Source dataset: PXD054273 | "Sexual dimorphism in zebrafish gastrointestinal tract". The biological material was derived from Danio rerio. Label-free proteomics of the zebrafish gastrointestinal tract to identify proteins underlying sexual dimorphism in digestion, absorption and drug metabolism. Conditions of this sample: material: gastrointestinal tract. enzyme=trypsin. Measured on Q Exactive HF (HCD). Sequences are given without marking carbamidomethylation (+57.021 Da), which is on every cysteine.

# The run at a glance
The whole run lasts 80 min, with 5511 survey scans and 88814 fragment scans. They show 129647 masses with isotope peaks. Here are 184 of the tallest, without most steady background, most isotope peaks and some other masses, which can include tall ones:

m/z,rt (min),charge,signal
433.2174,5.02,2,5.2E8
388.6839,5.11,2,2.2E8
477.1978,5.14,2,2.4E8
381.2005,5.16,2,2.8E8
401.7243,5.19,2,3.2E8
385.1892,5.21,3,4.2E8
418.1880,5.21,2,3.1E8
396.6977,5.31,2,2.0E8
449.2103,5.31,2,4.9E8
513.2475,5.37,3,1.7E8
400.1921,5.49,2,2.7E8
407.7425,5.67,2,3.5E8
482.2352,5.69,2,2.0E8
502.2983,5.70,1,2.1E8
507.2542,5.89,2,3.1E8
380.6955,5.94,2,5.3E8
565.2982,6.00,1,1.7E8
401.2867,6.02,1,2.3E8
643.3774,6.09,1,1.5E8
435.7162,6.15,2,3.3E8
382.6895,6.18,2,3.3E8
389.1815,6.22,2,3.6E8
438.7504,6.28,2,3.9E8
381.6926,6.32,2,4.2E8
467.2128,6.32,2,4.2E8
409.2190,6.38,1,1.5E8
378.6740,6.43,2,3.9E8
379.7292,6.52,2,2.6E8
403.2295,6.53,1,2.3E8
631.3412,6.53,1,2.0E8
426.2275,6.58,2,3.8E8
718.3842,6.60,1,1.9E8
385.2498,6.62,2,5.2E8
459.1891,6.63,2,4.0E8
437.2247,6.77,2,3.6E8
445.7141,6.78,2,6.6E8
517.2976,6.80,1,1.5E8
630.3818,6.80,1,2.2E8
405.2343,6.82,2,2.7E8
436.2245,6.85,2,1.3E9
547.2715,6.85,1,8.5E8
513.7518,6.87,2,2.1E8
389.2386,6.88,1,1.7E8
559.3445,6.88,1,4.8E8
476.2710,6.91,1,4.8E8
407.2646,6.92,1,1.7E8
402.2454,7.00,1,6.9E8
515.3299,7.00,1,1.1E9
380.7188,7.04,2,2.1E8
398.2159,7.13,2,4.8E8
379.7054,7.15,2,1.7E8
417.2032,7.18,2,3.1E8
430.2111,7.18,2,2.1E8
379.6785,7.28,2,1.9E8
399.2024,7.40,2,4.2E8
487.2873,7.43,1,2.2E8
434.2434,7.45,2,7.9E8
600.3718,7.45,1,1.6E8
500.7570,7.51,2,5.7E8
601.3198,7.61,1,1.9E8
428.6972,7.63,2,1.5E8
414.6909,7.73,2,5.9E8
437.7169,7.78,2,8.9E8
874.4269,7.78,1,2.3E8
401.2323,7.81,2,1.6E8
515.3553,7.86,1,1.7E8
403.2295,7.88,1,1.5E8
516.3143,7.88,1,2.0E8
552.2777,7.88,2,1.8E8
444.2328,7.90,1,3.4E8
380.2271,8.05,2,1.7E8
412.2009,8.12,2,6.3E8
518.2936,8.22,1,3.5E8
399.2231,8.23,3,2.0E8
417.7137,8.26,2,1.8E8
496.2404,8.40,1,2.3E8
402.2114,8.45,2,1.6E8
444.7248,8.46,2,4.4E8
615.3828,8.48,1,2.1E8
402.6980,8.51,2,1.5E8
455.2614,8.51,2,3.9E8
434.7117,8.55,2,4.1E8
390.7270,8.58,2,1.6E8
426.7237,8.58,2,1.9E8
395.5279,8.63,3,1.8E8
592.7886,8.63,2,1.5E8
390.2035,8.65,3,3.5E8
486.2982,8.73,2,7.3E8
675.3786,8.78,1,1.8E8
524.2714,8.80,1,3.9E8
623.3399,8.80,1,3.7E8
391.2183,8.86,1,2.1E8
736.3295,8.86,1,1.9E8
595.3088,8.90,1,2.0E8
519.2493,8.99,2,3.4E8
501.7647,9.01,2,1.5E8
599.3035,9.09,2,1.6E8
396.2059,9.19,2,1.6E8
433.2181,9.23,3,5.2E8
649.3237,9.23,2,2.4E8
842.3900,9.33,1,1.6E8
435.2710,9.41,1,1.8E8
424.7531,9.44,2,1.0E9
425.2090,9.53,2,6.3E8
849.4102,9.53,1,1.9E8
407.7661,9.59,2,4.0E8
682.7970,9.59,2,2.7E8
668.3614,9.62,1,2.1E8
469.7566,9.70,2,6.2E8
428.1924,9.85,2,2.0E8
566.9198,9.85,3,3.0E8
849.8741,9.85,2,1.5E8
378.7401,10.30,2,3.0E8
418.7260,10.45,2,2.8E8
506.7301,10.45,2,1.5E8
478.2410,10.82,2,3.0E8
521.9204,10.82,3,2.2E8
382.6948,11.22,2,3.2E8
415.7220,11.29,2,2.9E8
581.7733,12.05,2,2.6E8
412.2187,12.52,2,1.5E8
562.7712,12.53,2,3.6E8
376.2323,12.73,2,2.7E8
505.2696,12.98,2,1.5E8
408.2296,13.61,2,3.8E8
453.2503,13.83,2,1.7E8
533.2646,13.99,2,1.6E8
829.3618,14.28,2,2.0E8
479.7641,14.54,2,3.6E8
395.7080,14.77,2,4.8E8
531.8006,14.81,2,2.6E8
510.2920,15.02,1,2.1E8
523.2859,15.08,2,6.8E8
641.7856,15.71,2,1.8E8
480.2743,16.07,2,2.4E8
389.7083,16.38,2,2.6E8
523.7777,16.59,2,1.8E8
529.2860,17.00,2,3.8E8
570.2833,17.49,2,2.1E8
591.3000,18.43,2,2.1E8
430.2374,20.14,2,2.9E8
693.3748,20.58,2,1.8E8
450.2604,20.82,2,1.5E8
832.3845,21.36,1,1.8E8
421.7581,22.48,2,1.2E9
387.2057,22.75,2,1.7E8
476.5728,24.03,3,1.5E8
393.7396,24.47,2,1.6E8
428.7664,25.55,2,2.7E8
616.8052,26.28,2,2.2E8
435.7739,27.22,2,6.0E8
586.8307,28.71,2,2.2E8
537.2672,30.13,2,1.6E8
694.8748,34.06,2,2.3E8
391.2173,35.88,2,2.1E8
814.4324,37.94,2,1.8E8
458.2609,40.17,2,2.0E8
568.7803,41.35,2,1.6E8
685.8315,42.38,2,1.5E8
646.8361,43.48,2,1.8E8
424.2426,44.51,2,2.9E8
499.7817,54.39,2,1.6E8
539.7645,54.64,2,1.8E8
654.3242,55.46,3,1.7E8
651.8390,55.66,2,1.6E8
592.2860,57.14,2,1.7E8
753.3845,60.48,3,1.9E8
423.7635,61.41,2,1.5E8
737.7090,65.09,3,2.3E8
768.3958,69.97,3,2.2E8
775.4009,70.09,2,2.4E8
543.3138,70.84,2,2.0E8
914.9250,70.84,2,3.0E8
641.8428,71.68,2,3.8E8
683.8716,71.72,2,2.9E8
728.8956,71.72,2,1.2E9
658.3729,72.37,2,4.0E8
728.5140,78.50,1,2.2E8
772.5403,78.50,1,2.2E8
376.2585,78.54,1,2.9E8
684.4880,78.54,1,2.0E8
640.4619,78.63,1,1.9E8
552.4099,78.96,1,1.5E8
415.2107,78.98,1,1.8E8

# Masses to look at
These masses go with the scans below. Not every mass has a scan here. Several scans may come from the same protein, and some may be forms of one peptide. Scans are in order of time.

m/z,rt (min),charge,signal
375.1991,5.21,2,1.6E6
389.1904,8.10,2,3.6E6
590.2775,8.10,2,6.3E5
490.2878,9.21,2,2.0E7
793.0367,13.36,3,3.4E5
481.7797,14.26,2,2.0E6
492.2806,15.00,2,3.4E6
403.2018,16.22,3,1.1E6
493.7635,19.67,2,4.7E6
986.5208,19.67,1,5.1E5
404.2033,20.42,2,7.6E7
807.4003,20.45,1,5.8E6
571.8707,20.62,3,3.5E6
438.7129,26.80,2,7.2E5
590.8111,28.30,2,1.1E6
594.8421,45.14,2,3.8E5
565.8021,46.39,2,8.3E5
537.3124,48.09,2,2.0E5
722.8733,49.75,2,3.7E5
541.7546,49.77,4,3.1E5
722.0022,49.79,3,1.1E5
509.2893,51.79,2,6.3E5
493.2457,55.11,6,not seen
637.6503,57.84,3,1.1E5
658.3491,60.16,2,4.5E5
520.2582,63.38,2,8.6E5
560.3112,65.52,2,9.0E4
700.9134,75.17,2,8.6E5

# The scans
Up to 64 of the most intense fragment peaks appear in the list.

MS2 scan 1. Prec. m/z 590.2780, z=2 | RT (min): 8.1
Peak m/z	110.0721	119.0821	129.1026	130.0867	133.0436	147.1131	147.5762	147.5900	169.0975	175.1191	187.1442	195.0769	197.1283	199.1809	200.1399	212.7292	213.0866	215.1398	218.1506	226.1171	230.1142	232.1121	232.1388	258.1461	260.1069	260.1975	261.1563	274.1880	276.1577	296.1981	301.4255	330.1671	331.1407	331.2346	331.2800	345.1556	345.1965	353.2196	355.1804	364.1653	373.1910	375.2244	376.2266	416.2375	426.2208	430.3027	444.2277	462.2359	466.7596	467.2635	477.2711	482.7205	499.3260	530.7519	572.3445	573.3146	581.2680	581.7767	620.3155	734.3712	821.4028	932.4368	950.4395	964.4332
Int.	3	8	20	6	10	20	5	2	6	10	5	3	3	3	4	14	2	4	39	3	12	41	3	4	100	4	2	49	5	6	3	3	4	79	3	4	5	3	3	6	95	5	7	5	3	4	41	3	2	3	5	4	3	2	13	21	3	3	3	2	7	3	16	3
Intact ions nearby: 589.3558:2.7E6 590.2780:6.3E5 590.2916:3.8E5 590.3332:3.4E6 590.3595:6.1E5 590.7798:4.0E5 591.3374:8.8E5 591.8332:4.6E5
What it could be: {"TQESNSDLSAK": "secure, 98%"}
Ions assigned: y2 = 218.1506, y1-H2O = 129.1026, y1 = 147.1131, y9 = 950.4395, b2 = 230.1142, y8 = 821.4028, y1-NH3 = 130.0867, y5-H2O 2+ = 258.1461, y2-H2O = 200.1399, y9-H2O = 932.4368, y7 = 734.3712, y10-H2O 2+ = 530.7519, b2-NH3 = 213.0866

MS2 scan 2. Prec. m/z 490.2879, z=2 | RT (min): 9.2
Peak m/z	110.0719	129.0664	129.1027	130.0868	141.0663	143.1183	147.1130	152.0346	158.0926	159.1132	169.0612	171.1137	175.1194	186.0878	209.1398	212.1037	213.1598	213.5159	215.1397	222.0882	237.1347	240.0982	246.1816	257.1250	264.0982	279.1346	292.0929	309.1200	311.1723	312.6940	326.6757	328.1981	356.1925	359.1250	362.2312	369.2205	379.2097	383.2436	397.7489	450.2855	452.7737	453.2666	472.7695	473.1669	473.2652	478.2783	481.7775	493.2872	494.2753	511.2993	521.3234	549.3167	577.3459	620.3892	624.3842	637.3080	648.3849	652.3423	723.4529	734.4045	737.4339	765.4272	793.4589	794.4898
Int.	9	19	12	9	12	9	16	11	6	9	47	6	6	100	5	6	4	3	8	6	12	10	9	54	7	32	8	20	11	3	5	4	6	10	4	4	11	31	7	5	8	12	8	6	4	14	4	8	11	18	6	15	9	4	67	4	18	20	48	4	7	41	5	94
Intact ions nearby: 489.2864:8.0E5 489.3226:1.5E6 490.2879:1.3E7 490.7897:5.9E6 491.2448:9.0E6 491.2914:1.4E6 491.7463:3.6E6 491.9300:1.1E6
What it could be: {"GQAVLQHVK": "secure, 99%"}
Ions assigned: b2 = 186.0878, y7 = 794.4898, y5 = 624.3842, b3 = 257.1250, y6 = 723.4529, b2-NH3 = 169.0612, y3 = 383.2436, y4 = 511.2993, y1 = 147.1130, int. VLQH = 478.2783, int. HV = 237.1347, y8-NH3 2+ = 453.2666, y1-H2O = 129.1027, y4-NH3 = 494.2753, int. LQH = 379.2097, b3-NH3 = 240.0982, imm(H) = 110.0719, y2 = 246.1816, int. AV-CO = 143.1183, y1-NH3 = 130.0868, y4-H2O = 493.2872, y7 2+ = 397.7489, a2 = 158.0926, b4 = 356.1925, int. AV = 171.1137, int. HV-CO = 209.1398, a4 = 328.1981, precursor-NH3 2+ = 481.7775, int. VL = 213.1598, y6 2+ = 362.2312, y5 2+ = 312.6940

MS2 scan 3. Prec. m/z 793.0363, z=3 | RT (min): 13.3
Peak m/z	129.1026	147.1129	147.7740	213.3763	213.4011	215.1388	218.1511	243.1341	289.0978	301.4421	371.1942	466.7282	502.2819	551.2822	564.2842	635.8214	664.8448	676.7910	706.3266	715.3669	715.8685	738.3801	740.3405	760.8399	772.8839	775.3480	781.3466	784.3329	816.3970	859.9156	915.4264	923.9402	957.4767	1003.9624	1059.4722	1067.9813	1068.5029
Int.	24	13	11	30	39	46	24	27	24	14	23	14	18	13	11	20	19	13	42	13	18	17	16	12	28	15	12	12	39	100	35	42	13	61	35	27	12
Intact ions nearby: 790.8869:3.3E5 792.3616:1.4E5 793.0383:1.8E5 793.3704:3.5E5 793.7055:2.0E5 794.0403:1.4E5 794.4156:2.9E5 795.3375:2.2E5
What it could be: {"LEQCQSSDTSQRPPSTVEEAK": "secure, 99%"}
Ions assigned: y16 2+ = 859.9156, y18 2+ = 1003.9624, a2 = 215.1388, y17 2+ = 923.9402, y15 2+ = 816.3970, y17-NH3 2+ = 915.4264, y19-NH3 2+ = 1059.4722, y14 2+ = 772.8839, y19 2+ = 1067.9813, b2 = 243.1341, y2 = 218.1511, int. QC = 289.0978, y1-H2O = 129.1026, b3 = 371.1942, y12 2+ = 664.8448, y13 2+ iso1 = 715.8685, y13 2+ = 715.3669, y9 = 957.4767, y1 = 147.1129

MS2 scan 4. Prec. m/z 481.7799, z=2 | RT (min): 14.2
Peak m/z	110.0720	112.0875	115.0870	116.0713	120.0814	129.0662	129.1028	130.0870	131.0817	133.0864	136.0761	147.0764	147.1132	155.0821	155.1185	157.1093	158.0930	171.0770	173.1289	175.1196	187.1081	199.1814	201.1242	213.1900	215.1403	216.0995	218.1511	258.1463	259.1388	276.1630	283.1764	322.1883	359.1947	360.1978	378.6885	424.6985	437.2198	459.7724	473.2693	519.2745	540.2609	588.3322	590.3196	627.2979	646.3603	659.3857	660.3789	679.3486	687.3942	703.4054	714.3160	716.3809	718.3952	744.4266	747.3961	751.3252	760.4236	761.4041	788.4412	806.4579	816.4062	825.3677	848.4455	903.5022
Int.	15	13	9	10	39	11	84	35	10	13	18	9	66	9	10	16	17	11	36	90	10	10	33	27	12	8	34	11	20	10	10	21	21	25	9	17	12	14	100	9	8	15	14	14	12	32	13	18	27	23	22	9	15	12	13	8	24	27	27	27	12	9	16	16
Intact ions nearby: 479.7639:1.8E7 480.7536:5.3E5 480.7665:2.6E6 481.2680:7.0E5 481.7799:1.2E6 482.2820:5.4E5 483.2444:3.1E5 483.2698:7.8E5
What it could be: {"RFNVAVTR": "favoured, 75%"}
Ions assigned: precursor-NH3 2+ = 473.2693, y1 = 175.1196, imm(F) = 120.0814, y6 = 659.3857, y7 = 806.4579, b6 = 687.3942, b7 = 788.4412, y2-NH3 = 259.1388, y1-NH3 = 158.0930, y1-H2O = 157.1093, b5 = 588.3322, imm(R-NH3) = 112.0875, y2 = 276.1630

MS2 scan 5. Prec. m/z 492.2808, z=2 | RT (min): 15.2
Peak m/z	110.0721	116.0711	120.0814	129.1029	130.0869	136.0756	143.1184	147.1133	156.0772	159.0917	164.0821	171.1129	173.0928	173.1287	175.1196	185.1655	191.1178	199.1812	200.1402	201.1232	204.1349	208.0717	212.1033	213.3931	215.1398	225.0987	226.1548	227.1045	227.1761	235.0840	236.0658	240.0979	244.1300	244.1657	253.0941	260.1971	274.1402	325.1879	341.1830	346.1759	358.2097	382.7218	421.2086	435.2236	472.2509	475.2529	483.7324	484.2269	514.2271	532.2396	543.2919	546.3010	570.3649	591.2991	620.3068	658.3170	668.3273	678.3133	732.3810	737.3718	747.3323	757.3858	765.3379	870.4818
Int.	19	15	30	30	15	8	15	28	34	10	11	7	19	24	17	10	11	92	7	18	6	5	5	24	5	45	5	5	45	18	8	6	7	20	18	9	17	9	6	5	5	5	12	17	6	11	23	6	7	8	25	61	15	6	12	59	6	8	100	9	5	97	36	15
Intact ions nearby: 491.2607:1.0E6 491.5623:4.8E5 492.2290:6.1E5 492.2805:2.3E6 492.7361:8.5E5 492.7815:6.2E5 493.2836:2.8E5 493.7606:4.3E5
What it could be: {"LLVDANNPK": "secure, 99%"}
Ions assigned: y7 = 757.3858, a2 = 199.1812, y6 = 658.3170, b2 = 227.1761, y1-H2O = 129.1029, y1 = 147.1133, y5 = 543.2919, y2 = 244.1657, y1-NH3 = 130.0869, y4 = 472.2509, y3-NH3 = 341.1830, y3 = 358.2097, y2-H2O = 226.1548

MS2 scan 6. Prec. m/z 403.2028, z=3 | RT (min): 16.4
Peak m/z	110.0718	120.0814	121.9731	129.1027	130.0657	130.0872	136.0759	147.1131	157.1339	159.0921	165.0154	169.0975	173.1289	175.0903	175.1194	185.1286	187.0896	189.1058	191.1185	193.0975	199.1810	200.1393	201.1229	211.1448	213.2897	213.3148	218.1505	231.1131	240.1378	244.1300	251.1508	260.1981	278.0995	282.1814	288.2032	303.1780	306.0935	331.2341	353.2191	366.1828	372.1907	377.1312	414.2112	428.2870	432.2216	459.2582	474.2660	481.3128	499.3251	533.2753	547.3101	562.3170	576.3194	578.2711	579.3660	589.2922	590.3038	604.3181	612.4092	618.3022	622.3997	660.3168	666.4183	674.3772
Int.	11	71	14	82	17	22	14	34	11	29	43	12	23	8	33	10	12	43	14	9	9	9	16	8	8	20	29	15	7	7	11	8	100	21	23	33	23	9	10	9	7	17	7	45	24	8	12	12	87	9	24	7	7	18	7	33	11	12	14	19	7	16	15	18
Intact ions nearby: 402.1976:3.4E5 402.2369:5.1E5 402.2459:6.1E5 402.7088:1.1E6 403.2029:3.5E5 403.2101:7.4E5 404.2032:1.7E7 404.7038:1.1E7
What it could be: {"LHGPGQWEGAR": "probable, 90%"}
Ions assigned: y1 = 175.1194, y3 = 303.1780, imm(W) = 159.0921, y4 = 432.2216, y5 = 618.3022, imm(H) = 110.0718, b6 = 590.3038, b2 = 251.1508, y4-H2O = 414.2112

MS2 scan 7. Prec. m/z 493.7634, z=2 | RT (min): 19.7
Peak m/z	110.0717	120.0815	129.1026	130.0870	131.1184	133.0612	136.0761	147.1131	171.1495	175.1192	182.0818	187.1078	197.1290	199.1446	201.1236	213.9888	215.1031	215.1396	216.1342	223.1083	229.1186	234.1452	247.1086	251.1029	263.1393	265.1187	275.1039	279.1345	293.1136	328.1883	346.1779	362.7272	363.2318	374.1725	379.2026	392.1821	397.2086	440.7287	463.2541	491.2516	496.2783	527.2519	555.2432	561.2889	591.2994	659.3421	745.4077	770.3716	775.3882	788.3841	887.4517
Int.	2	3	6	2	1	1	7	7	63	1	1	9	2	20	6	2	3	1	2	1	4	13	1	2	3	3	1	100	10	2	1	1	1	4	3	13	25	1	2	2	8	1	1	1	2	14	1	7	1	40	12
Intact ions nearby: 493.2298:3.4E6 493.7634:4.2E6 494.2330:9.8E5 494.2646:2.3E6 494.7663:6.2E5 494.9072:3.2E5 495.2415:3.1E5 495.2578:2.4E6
What it could be: {"VVEYVYSK": "secure, 99%"}
Ions assigned: a2 = 171.1495, y6 = 788.3841, y3 = 397.2086, b2 = 199.1446, y5 = 659.3421, y2 = 234.1452, int. VEY = 392.1821, y7 = 887.4517, int. EY = 293.1136, y4 = 496.2783, imm(Y) = 136.0761, y1 = 147.1131, y6-H2O = 770.3716, y1-H2O = 129.1026, int. VE-CO = 201.1236, int. VEY-H2O = 374.1725, int. VE = 229.1186, int. YV = 263.1393, y3-H2O = 379.2026, int. EY-CO = 265.1187, y2-H2O = 216.1342, y1-NH3 = 130.0870, b3 = 328.1883, int. YS = 251.1029, b4 = 491.2516, a4 = 463.2541, int. EYVY = 555.2432, int. YS-CO = 223.1083, int. EY-H2O = 275.1039

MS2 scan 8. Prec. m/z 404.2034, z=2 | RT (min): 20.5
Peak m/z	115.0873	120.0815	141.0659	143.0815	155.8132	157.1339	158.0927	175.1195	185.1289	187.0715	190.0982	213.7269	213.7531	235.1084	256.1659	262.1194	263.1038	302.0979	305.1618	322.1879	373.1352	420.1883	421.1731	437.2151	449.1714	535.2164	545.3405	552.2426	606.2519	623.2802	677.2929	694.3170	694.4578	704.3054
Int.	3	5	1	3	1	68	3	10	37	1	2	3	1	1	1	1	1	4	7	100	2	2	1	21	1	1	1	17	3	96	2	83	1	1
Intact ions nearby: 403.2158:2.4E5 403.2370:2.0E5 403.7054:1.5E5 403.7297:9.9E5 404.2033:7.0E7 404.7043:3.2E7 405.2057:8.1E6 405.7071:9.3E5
What it could be: {"LAADDFR": "probable, 95%"}
Ions assigned: y2 = 322.1879, y5 = 623.2802, y6 = 694.3170, a2 = 157.1339, b2 = 185.1289, y3 = 437.2151, y4 = 552.2426, y1 = 175.1195, y2-NH3 = 305.1618, imm(F) = 120.0815, int. ADD = 302.0979, y5-NH3 = 606.2519, int. AA-CO = 115.0873, y1-NH3 = 158.0927, int. AA = 143.0815, y3-NH3 = 420.1883, y6-NH3 = 677.2929, int. AADD = 373.1352, int. AD = 187.0715, int. DF-CO = 235.1084, b3 = 256.1659, y4-NH3 = 535.2164, int. ADDF = 449.1714, int. DF = 263.1038

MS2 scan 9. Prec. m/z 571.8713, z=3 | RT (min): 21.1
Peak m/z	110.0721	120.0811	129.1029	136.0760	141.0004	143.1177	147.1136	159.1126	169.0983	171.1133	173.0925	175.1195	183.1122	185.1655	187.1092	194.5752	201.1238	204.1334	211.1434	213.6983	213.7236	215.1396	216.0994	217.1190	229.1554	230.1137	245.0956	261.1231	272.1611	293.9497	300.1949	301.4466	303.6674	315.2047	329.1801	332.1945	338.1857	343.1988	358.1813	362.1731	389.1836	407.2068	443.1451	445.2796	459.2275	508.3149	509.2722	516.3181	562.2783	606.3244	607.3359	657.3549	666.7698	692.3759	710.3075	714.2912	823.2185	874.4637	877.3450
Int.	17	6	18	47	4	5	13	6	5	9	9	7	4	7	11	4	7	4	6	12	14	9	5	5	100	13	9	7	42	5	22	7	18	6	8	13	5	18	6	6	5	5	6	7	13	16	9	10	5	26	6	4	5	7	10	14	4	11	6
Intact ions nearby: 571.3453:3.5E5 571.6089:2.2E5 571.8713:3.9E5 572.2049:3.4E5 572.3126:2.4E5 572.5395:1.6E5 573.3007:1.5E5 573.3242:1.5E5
What it could be: no confident match

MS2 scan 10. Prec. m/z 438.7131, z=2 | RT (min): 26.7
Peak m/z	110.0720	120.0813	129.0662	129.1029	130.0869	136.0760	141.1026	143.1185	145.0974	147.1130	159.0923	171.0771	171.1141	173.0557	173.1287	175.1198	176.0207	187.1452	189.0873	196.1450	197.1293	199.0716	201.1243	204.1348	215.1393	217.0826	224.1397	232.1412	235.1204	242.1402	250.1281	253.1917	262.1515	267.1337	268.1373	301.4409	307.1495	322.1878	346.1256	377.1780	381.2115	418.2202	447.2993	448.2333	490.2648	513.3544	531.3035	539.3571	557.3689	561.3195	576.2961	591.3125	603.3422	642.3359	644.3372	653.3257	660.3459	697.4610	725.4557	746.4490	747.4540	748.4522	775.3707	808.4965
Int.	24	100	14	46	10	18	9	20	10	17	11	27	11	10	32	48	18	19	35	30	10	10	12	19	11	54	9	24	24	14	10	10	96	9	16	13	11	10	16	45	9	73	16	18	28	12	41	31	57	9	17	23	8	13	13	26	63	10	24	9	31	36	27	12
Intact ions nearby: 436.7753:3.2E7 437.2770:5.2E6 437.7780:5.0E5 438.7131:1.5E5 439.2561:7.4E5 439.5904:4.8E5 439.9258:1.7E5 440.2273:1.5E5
What it could be: {"TDEIWGR": "probable, 95%"}
Ions assigned: y3 = 418.2202, y5 = 660.3459, b2 = 217.0826, y1 = 175.1198, y4 = 531.3035, a2 = 189.0873, y6 = 775.3707, y2 = 232.1412, b3 = 346.1256, y5-H2O = 642.3359, imm(W) = 159.0923, b2-H2O = 199.0716

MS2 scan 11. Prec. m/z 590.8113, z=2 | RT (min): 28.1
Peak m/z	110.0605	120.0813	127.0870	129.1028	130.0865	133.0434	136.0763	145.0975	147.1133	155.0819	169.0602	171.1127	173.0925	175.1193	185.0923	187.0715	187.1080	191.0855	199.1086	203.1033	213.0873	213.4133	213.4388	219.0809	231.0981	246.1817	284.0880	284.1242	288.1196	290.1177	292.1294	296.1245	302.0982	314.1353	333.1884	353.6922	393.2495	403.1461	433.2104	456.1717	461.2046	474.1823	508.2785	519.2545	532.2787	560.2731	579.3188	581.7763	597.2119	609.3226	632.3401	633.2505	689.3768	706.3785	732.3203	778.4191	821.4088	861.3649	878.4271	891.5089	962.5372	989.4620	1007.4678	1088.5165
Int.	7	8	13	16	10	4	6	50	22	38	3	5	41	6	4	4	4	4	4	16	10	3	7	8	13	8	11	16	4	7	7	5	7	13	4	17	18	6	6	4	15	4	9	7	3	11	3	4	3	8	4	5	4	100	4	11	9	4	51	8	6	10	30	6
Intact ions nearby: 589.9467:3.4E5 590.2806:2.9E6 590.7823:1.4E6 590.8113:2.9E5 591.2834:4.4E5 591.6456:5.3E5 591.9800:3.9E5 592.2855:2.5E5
What it could be: {"M(+15.99)AAIAQGIYAR": "probable, 90%"}
Ions assigned: b2-CH4SO = 155.0819, y7 = 778.4191, b10-NH3 = 989.4620, b2 = 219.0809, y8 = 891.5089, b3 = 290.1177, imm(Y) = 136.0763, y9 = 962.5372, y1 = 175.1193, a2 = 191.0855, y5 = 579.3188

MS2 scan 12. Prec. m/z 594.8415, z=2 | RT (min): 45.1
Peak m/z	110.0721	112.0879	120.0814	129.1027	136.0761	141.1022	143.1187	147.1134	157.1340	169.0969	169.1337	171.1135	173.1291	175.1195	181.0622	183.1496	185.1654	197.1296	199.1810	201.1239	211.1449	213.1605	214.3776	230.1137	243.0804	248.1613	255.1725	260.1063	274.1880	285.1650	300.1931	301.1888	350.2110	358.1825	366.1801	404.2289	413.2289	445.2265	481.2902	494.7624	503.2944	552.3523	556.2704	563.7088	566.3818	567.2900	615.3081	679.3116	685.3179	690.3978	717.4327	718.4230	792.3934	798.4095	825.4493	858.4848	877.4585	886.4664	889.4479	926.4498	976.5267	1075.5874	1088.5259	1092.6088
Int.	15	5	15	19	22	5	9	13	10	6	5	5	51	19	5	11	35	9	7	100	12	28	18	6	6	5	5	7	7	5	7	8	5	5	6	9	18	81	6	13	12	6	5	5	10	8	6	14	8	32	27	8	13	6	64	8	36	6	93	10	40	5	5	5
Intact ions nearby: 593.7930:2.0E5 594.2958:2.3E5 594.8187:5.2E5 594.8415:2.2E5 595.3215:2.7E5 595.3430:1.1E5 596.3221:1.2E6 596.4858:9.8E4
What it could be: {"IVVCTLVTAGR": "secure, 99%"}
Ions assigned: y9 = 976.5267, y8 = 877.4585, a2 = 185.1654, b2 = 213.1605, y7 = 717.4327, y1 = 175.1195, y5 = 503.2944, y4 = 404.2289, int. TAG = 230.1137, imm(R-NH3) = 112.0879, y10 = 1075.5874, y7-H2O 2+ = 350.2110

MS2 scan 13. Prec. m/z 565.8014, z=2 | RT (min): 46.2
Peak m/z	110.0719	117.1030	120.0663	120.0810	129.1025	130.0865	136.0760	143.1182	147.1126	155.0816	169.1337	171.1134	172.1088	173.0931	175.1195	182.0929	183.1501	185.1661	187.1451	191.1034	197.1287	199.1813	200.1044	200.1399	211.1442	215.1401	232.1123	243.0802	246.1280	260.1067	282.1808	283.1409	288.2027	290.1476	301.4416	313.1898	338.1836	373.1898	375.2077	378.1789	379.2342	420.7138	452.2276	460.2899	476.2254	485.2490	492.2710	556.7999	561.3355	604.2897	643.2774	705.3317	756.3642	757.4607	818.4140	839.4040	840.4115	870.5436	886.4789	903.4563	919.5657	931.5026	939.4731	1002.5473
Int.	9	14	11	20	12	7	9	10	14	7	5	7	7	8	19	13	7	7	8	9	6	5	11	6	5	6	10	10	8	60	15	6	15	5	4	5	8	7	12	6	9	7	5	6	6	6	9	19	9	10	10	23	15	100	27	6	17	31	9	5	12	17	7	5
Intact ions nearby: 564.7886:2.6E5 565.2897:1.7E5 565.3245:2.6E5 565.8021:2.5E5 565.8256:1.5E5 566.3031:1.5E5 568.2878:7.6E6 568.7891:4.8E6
What it could be: {"QAILTQWDR": "secure, 99%"}
Ions assigned: y6 = 818.4140, y5 = 705.3317, precursor-H2O 2+ = 556.7999, y1 = 175.1195, y7 = 931.5026, b2-H2O = 182.0929, b2 = 200.1044, y4 = 604.2897, a2 = 172.1088, b8-NH3 = 939.4731, y3 = 476.2254, y8 = 1002.5473, b3 = 313.1898, y2 = 290.1476
Probable second peptide in the scan: VCLPVTVVSR, charge 2, m/z 565.32; its peaks: b2 = 260.1067, b3 = 373.1898, y4 = 460.2899, y5 = 561.3355, y7 = 757.4607, y8 = 870.5436

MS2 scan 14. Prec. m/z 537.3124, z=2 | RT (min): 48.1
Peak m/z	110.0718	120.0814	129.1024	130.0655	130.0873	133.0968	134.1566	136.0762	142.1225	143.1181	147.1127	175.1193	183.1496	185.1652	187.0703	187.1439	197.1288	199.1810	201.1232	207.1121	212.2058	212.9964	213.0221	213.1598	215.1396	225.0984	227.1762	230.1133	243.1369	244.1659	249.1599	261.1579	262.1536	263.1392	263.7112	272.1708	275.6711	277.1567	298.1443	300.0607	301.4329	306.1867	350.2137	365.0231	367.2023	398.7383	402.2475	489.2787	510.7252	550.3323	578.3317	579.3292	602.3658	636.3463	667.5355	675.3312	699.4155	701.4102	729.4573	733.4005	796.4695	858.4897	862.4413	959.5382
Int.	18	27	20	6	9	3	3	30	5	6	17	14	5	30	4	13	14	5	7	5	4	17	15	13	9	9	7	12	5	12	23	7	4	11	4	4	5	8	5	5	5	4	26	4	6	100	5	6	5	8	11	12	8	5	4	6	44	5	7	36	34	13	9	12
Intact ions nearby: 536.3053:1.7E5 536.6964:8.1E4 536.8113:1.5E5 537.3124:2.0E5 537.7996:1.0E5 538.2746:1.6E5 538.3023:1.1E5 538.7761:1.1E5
What it could be: {"LYPPLSNIR with an M+1 precursor": "secure, 99%"}
Ions assigned: y7 2+ = 398.7383, y6 = 699.4155, y7 = 796.4695, imm(Y) = 136.0762, y6 2+ = 350.2137, a2 = 249.1599, y1 = 175.1193, y8 = 959.5382, y5 = 602.3658, b2 = 277.1567, y4 = 489.2787, y3 = 402.2475

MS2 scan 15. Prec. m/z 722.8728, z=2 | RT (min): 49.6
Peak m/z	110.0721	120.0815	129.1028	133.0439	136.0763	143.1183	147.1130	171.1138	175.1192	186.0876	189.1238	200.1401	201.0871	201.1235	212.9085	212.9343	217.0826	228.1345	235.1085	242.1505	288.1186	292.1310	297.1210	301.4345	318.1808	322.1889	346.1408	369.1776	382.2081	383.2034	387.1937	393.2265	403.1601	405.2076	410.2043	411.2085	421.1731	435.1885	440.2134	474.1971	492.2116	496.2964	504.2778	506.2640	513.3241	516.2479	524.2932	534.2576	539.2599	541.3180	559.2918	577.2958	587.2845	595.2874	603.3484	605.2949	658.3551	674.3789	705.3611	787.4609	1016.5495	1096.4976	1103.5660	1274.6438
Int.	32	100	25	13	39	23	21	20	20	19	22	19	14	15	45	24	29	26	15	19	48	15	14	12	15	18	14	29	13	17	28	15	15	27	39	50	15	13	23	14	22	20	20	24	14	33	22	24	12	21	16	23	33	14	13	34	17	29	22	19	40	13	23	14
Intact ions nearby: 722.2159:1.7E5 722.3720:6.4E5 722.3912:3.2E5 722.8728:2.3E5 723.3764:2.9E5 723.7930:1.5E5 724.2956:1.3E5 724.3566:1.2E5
What it could be: {"GIGNSGGDIAVELSR": "secure, 99%"}
Ions assigned: y10 = 1016.5495, y6 = 674.3789, b3 = 228.1345, y11 = 1103.5660, a2 = 143.1183, y1 = 175.1192, y4 = 504.2778, b2 = 171.1138, y7 = 787.4609, a3 = 200.1401, y13 = 1274.6438, y5 = 603.3484

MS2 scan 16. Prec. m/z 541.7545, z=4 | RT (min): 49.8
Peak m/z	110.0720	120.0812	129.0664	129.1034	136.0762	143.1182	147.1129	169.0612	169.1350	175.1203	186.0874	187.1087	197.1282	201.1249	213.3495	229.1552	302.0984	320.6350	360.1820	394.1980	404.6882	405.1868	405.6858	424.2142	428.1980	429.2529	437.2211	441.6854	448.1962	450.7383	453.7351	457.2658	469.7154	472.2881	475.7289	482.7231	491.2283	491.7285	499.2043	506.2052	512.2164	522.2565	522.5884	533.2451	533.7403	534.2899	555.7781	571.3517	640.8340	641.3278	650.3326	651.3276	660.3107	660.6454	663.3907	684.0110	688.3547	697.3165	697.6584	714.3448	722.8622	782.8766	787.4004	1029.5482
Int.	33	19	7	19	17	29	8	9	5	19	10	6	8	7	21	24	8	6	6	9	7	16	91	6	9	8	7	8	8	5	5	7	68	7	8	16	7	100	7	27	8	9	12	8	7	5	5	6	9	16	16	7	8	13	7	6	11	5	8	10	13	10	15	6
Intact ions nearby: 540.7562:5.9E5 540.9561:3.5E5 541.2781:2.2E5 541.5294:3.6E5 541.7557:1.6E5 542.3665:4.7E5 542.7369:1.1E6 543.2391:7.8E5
What it could be: {"GQDDAIHGGHFEIHFDNVR": "probable, 90%"}
Ions assigned: imm(H) = 110.0720, y1 = 175.1203, imm(F) = 120.0812, y5 = 650.3326, y17 3+ iso1 = 660.6454, y13 3+ iso1 = 522.5884, b2 = 186.0874, y13 2+ = 782.8766, y12 2+ = 714.3448, y6 2+ = 394.1980, y13 3+ = 522.2565, b2-NH3 = 169.0612, y17 3+ = 660.3107, y7 2+ = 450.7383

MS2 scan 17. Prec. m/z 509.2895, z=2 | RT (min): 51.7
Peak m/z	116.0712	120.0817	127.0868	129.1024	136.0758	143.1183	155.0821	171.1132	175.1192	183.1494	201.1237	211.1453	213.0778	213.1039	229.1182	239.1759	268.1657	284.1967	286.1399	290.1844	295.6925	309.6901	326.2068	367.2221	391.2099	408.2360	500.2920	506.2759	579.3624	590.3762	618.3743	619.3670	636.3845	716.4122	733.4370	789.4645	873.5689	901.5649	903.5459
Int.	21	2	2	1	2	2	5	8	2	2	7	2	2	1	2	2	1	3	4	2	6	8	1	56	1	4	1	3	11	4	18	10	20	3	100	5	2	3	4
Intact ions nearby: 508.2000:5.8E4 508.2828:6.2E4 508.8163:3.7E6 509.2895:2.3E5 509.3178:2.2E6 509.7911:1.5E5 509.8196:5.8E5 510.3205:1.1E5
What it could be: {"DIGIIAPYR": "probable, 90%"}
Ions assigned: y5 = 619.3670, a2 = 201.1237, y7 = 789.4645, b3 = 286.1399, y4 = 506.2759, b2 = 229.1182, y1 = 175.1192, imm(Y) = 136.0758, precursor-H2O 2+ = 500.2920

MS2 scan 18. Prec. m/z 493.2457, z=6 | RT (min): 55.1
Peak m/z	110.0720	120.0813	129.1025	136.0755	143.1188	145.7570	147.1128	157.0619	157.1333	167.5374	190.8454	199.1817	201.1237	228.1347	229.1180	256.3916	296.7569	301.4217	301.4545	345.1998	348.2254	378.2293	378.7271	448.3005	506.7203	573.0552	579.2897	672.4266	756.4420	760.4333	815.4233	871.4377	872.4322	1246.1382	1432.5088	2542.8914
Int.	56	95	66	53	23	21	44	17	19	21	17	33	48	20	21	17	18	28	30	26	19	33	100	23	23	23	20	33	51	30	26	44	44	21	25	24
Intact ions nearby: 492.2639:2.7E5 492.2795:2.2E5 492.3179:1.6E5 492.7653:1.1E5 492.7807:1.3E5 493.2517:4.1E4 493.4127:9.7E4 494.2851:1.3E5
What it could be: no peptide assigned

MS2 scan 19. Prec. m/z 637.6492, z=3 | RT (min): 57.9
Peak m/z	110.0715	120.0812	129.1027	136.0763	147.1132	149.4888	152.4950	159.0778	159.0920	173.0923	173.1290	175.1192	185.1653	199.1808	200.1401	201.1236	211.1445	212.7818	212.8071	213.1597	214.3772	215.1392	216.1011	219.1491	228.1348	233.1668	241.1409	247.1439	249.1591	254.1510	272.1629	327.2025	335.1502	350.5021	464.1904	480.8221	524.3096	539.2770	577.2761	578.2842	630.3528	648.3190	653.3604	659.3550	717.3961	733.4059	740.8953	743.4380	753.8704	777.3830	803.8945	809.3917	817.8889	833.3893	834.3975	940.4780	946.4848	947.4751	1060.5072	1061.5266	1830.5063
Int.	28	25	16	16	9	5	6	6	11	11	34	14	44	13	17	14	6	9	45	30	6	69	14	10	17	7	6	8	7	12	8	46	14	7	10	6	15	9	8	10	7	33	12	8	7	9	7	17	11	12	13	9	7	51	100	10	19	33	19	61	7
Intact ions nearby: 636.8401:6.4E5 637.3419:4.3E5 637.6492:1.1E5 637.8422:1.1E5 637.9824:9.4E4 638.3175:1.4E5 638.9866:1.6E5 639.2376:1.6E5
What it could be: {"LYQHEVVAHWIAECR": "secure, 98%"}
Ions assigned: y6 = 834.3975, y5 = 648.3190, imm(H) = 110.0715, b9-NH3 = 1060.5072, imm(Y) = 136.0763, y1 = 175.1192, y2 = 335.1502, y12 2+ = 753.8704, imm(W) = 159.0920, b8 = 940.4780, y3 = 464.1904, y13-NH3 2+ = 809.3917, b9 2+ = 539.2770, a2 = 249.1591, y13 2+ = 817.8889
Probable second peptide in the scan: VLNLGQALECR, charge 2, m/z 636.84; its peaks: b2 = 213.1597, b3 = 327.2025, y4 = 577.2761, y7 = 833.3893, y8 = 946.4848

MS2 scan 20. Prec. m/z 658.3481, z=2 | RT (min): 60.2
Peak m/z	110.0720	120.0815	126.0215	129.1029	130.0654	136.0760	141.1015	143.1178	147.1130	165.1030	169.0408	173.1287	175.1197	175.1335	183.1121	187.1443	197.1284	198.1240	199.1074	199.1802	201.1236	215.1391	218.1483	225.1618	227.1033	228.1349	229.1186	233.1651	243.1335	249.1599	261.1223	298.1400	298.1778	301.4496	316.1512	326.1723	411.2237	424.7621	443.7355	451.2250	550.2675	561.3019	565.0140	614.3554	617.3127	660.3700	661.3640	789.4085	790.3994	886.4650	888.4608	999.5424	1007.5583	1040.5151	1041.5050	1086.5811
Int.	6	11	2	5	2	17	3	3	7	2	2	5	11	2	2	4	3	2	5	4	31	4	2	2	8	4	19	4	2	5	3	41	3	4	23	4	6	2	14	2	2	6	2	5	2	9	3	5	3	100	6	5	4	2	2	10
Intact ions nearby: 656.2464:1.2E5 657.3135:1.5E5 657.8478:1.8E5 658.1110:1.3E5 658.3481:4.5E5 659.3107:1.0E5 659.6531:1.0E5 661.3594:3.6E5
What it could be: {"DLSLPEVSVAER with an M+1 precursor": "secure, 99%"}
Ions assigned: y8 = 886.4650, b3-H2O = 298.1400, a2 = 201.1236, b3 = 316.1512, b2 = 229.1186, y8 2+ = 443.7355, y1 = 175.1197, y10 = 1086.5811, y6 = 660.3700, int. PE = 227.1033, y5 = 561.3019, b4-H2O = 411.2237, y7 = 789.4085, y9 = 999.5424, int. PE-CO = 199.1074, int. PEV = 326.1723, int. SLP = 298.1778

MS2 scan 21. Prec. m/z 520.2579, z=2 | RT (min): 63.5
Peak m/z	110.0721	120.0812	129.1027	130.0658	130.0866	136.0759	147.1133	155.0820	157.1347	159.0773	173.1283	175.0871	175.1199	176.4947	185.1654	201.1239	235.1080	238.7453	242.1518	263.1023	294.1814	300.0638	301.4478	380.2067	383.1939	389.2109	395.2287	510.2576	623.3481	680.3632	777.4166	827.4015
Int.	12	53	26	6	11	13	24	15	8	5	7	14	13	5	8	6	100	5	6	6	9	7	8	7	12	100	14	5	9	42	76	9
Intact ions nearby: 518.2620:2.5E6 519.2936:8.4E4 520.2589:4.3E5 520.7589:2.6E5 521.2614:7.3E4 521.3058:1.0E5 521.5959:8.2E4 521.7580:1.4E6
What it could be: {"DFPGIDTFK": "secure, 99%"}
Ions assigned: a2 = 235.1080, y7 2+ = 389.2109, y7 = 777.4166, imm(F) = 120.0812, y6 = 680.3632, y1-H2O = 129.1027, y1 = 147.1133, int. PG = 155.0820, y3 = 395.2287, int. PGID = 383.1939, y1-NH3 = 130.0866, y2 = 294.1814, y5 = 623.3481, y7-H2O 2+ = 380.2067, b2 = 263.1023, y4 = 510.2576

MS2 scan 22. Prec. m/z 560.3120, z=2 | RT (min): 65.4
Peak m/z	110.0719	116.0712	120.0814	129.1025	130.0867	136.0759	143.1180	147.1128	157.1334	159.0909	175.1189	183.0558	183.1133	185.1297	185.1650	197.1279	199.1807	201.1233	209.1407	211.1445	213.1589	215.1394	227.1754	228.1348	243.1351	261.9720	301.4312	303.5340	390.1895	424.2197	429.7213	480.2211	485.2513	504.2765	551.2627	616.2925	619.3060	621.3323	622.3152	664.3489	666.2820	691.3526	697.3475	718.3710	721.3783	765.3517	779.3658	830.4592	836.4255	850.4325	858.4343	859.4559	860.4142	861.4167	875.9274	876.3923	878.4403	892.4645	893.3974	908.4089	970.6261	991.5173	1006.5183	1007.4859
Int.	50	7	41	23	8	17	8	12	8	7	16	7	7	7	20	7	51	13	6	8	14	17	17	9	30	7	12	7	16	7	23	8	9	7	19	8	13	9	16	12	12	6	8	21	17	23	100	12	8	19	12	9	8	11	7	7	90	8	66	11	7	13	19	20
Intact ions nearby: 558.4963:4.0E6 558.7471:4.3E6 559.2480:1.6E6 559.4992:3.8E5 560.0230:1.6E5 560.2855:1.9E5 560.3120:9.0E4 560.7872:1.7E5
What it could be: no peptide assigned

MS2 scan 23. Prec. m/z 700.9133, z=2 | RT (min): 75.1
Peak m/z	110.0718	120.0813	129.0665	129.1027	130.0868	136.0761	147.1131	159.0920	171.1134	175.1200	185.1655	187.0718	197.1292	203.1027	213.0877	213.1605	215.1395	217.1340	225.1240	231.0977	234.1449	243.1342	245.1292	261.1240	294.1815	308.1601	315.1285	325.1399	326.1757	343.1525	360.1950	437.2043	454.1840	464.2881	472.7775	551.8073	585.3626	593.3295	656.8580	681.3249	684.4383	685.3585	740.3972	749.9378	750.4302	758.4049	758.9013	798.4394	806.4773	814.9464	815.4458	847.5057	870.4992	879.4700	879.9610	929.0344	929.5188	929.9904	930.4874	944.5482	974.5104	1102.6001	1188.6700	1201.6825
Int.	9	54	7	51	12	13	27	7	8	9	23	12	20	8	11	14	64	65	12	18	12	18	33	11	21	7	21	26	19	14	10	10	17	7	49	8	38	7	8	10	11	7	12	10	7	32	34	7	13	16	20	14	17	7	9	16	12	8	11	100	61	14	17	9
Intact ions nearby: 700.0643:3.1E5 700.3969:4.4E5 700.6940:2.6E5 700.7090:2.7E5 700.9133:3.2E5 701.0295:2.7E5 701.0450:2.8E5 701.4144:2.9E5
What it could be: {"VLPFPYVPDLLK": "secure, 99%"}
Ions assigned: y8 = 944.5482, imm(F) = 120.0813, y1-H2O = 129.1027, y8 2+ = 472.7775, y5 = 585.3626, y1 = 147.1131, a2 = 185.1655, y10 = 1188.6700, b2 = 213.1605, imm(Y) = 136.0761, y1-NH3 = 130.0868, int. PYV = 360.1950, int. PYVPDL = 685.3585

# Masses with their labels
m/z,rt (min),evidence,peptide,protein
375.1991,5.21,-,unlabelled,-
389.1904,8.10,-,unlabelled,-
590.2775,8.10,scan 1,TQESNSDLSAK,ktn1
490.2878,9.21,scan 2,GQAVLQHVK,acad11
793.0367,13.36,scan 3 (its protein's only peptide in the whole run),LEQCQSSDTSQRPPSTVEEAK,apaf1 (rests on one peptide)
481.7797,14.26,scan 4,RFNVAVTR (uncertain),"mov10b.1 (or a close relative), if the peptide is right"
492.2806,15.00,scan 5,LLVDANNPK,polr2a
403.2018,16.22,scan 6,LHGPGQWEGAR,fmo5
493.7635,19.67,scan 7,VVEYVYSK,me2
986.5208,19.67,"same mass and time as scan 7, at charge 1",VVEYVYSK,me2
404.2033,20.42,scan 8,LAADDFR,"KRT10 of Homo sapiens (or a close relative), a contaminant"
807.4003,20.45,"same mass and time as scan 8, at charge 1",LAADDFR,"KRT10 of Homo sapiens (or a close relative), a contaminant"
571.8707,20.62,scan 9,unlabelled,-
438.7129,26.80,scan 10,TDEIWGR,mov10b.1
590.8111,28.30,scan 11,M(+15.99)AAIAQGIYAR,acad11
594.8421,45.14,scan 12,IVVCTLVTAGR,mov10b.1
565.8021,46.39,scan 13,QAILTQWDR,fmo5
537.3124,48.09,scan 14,LYPPLSNIR with an M+1 precursor,me2
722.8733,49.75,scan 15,GIGNSGGDIAVELSR,fmo5
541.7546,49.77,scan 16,GQDDAIHGGHFEIHFDNVR,acad11
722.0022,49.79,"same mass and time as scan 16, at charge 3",GQDDAIHGGHFEIHFDNVR,acad11
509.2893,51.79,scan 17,DIGIIAPYR,mov10b.1 (or a close relative)
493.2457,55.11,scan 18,unlabelled,-
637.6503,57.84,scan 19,LYQHEVVAHWIAECR,acad11
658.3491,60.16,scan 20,DLSLPEVSVAER with an M+1 precursor,acad11
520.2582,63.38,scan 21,DFPGIDTFK,fmo5
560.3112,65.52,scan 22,unlabelled,-
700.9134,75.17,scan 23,VLPFPYVPDLLK,wdr3

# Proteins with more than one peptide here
- Scans 2, 11, 16, 19 and 20: 5 peptides of Acyl-CoA dehydrogenase family member 11 (acad11, Q7ZVN9). These scans cover residues 121-132, 307-317, 366-374, 578-596 and 653-667 of its 769 residues.
- Scans 6, 13, 15 and 21: 4 peptides of Flavin-containing monooxygenase (fmo5, Q7T1D7). These scans cover residues 160-168, 192-206 and 476-495 of its 560 residues.
- Scans 7 and 14: 2 peptides of NAD-dependent malic enzyme, mitochondrial isoform X1 (me2, A0AC58JIG3). These scans cover residues 511-519 and 529-536 of its 581 residues.
- Scans 10, 12 and 17: 3 peptides of Putative helicase mov-10-B.1 (mov10b.1, Q1LXK4). These scans cover residues 645-655, 848-856 and 948-954 of its 1013 residues. 1 of the peptides could also come from a close relative. Scan 4 may belong here too.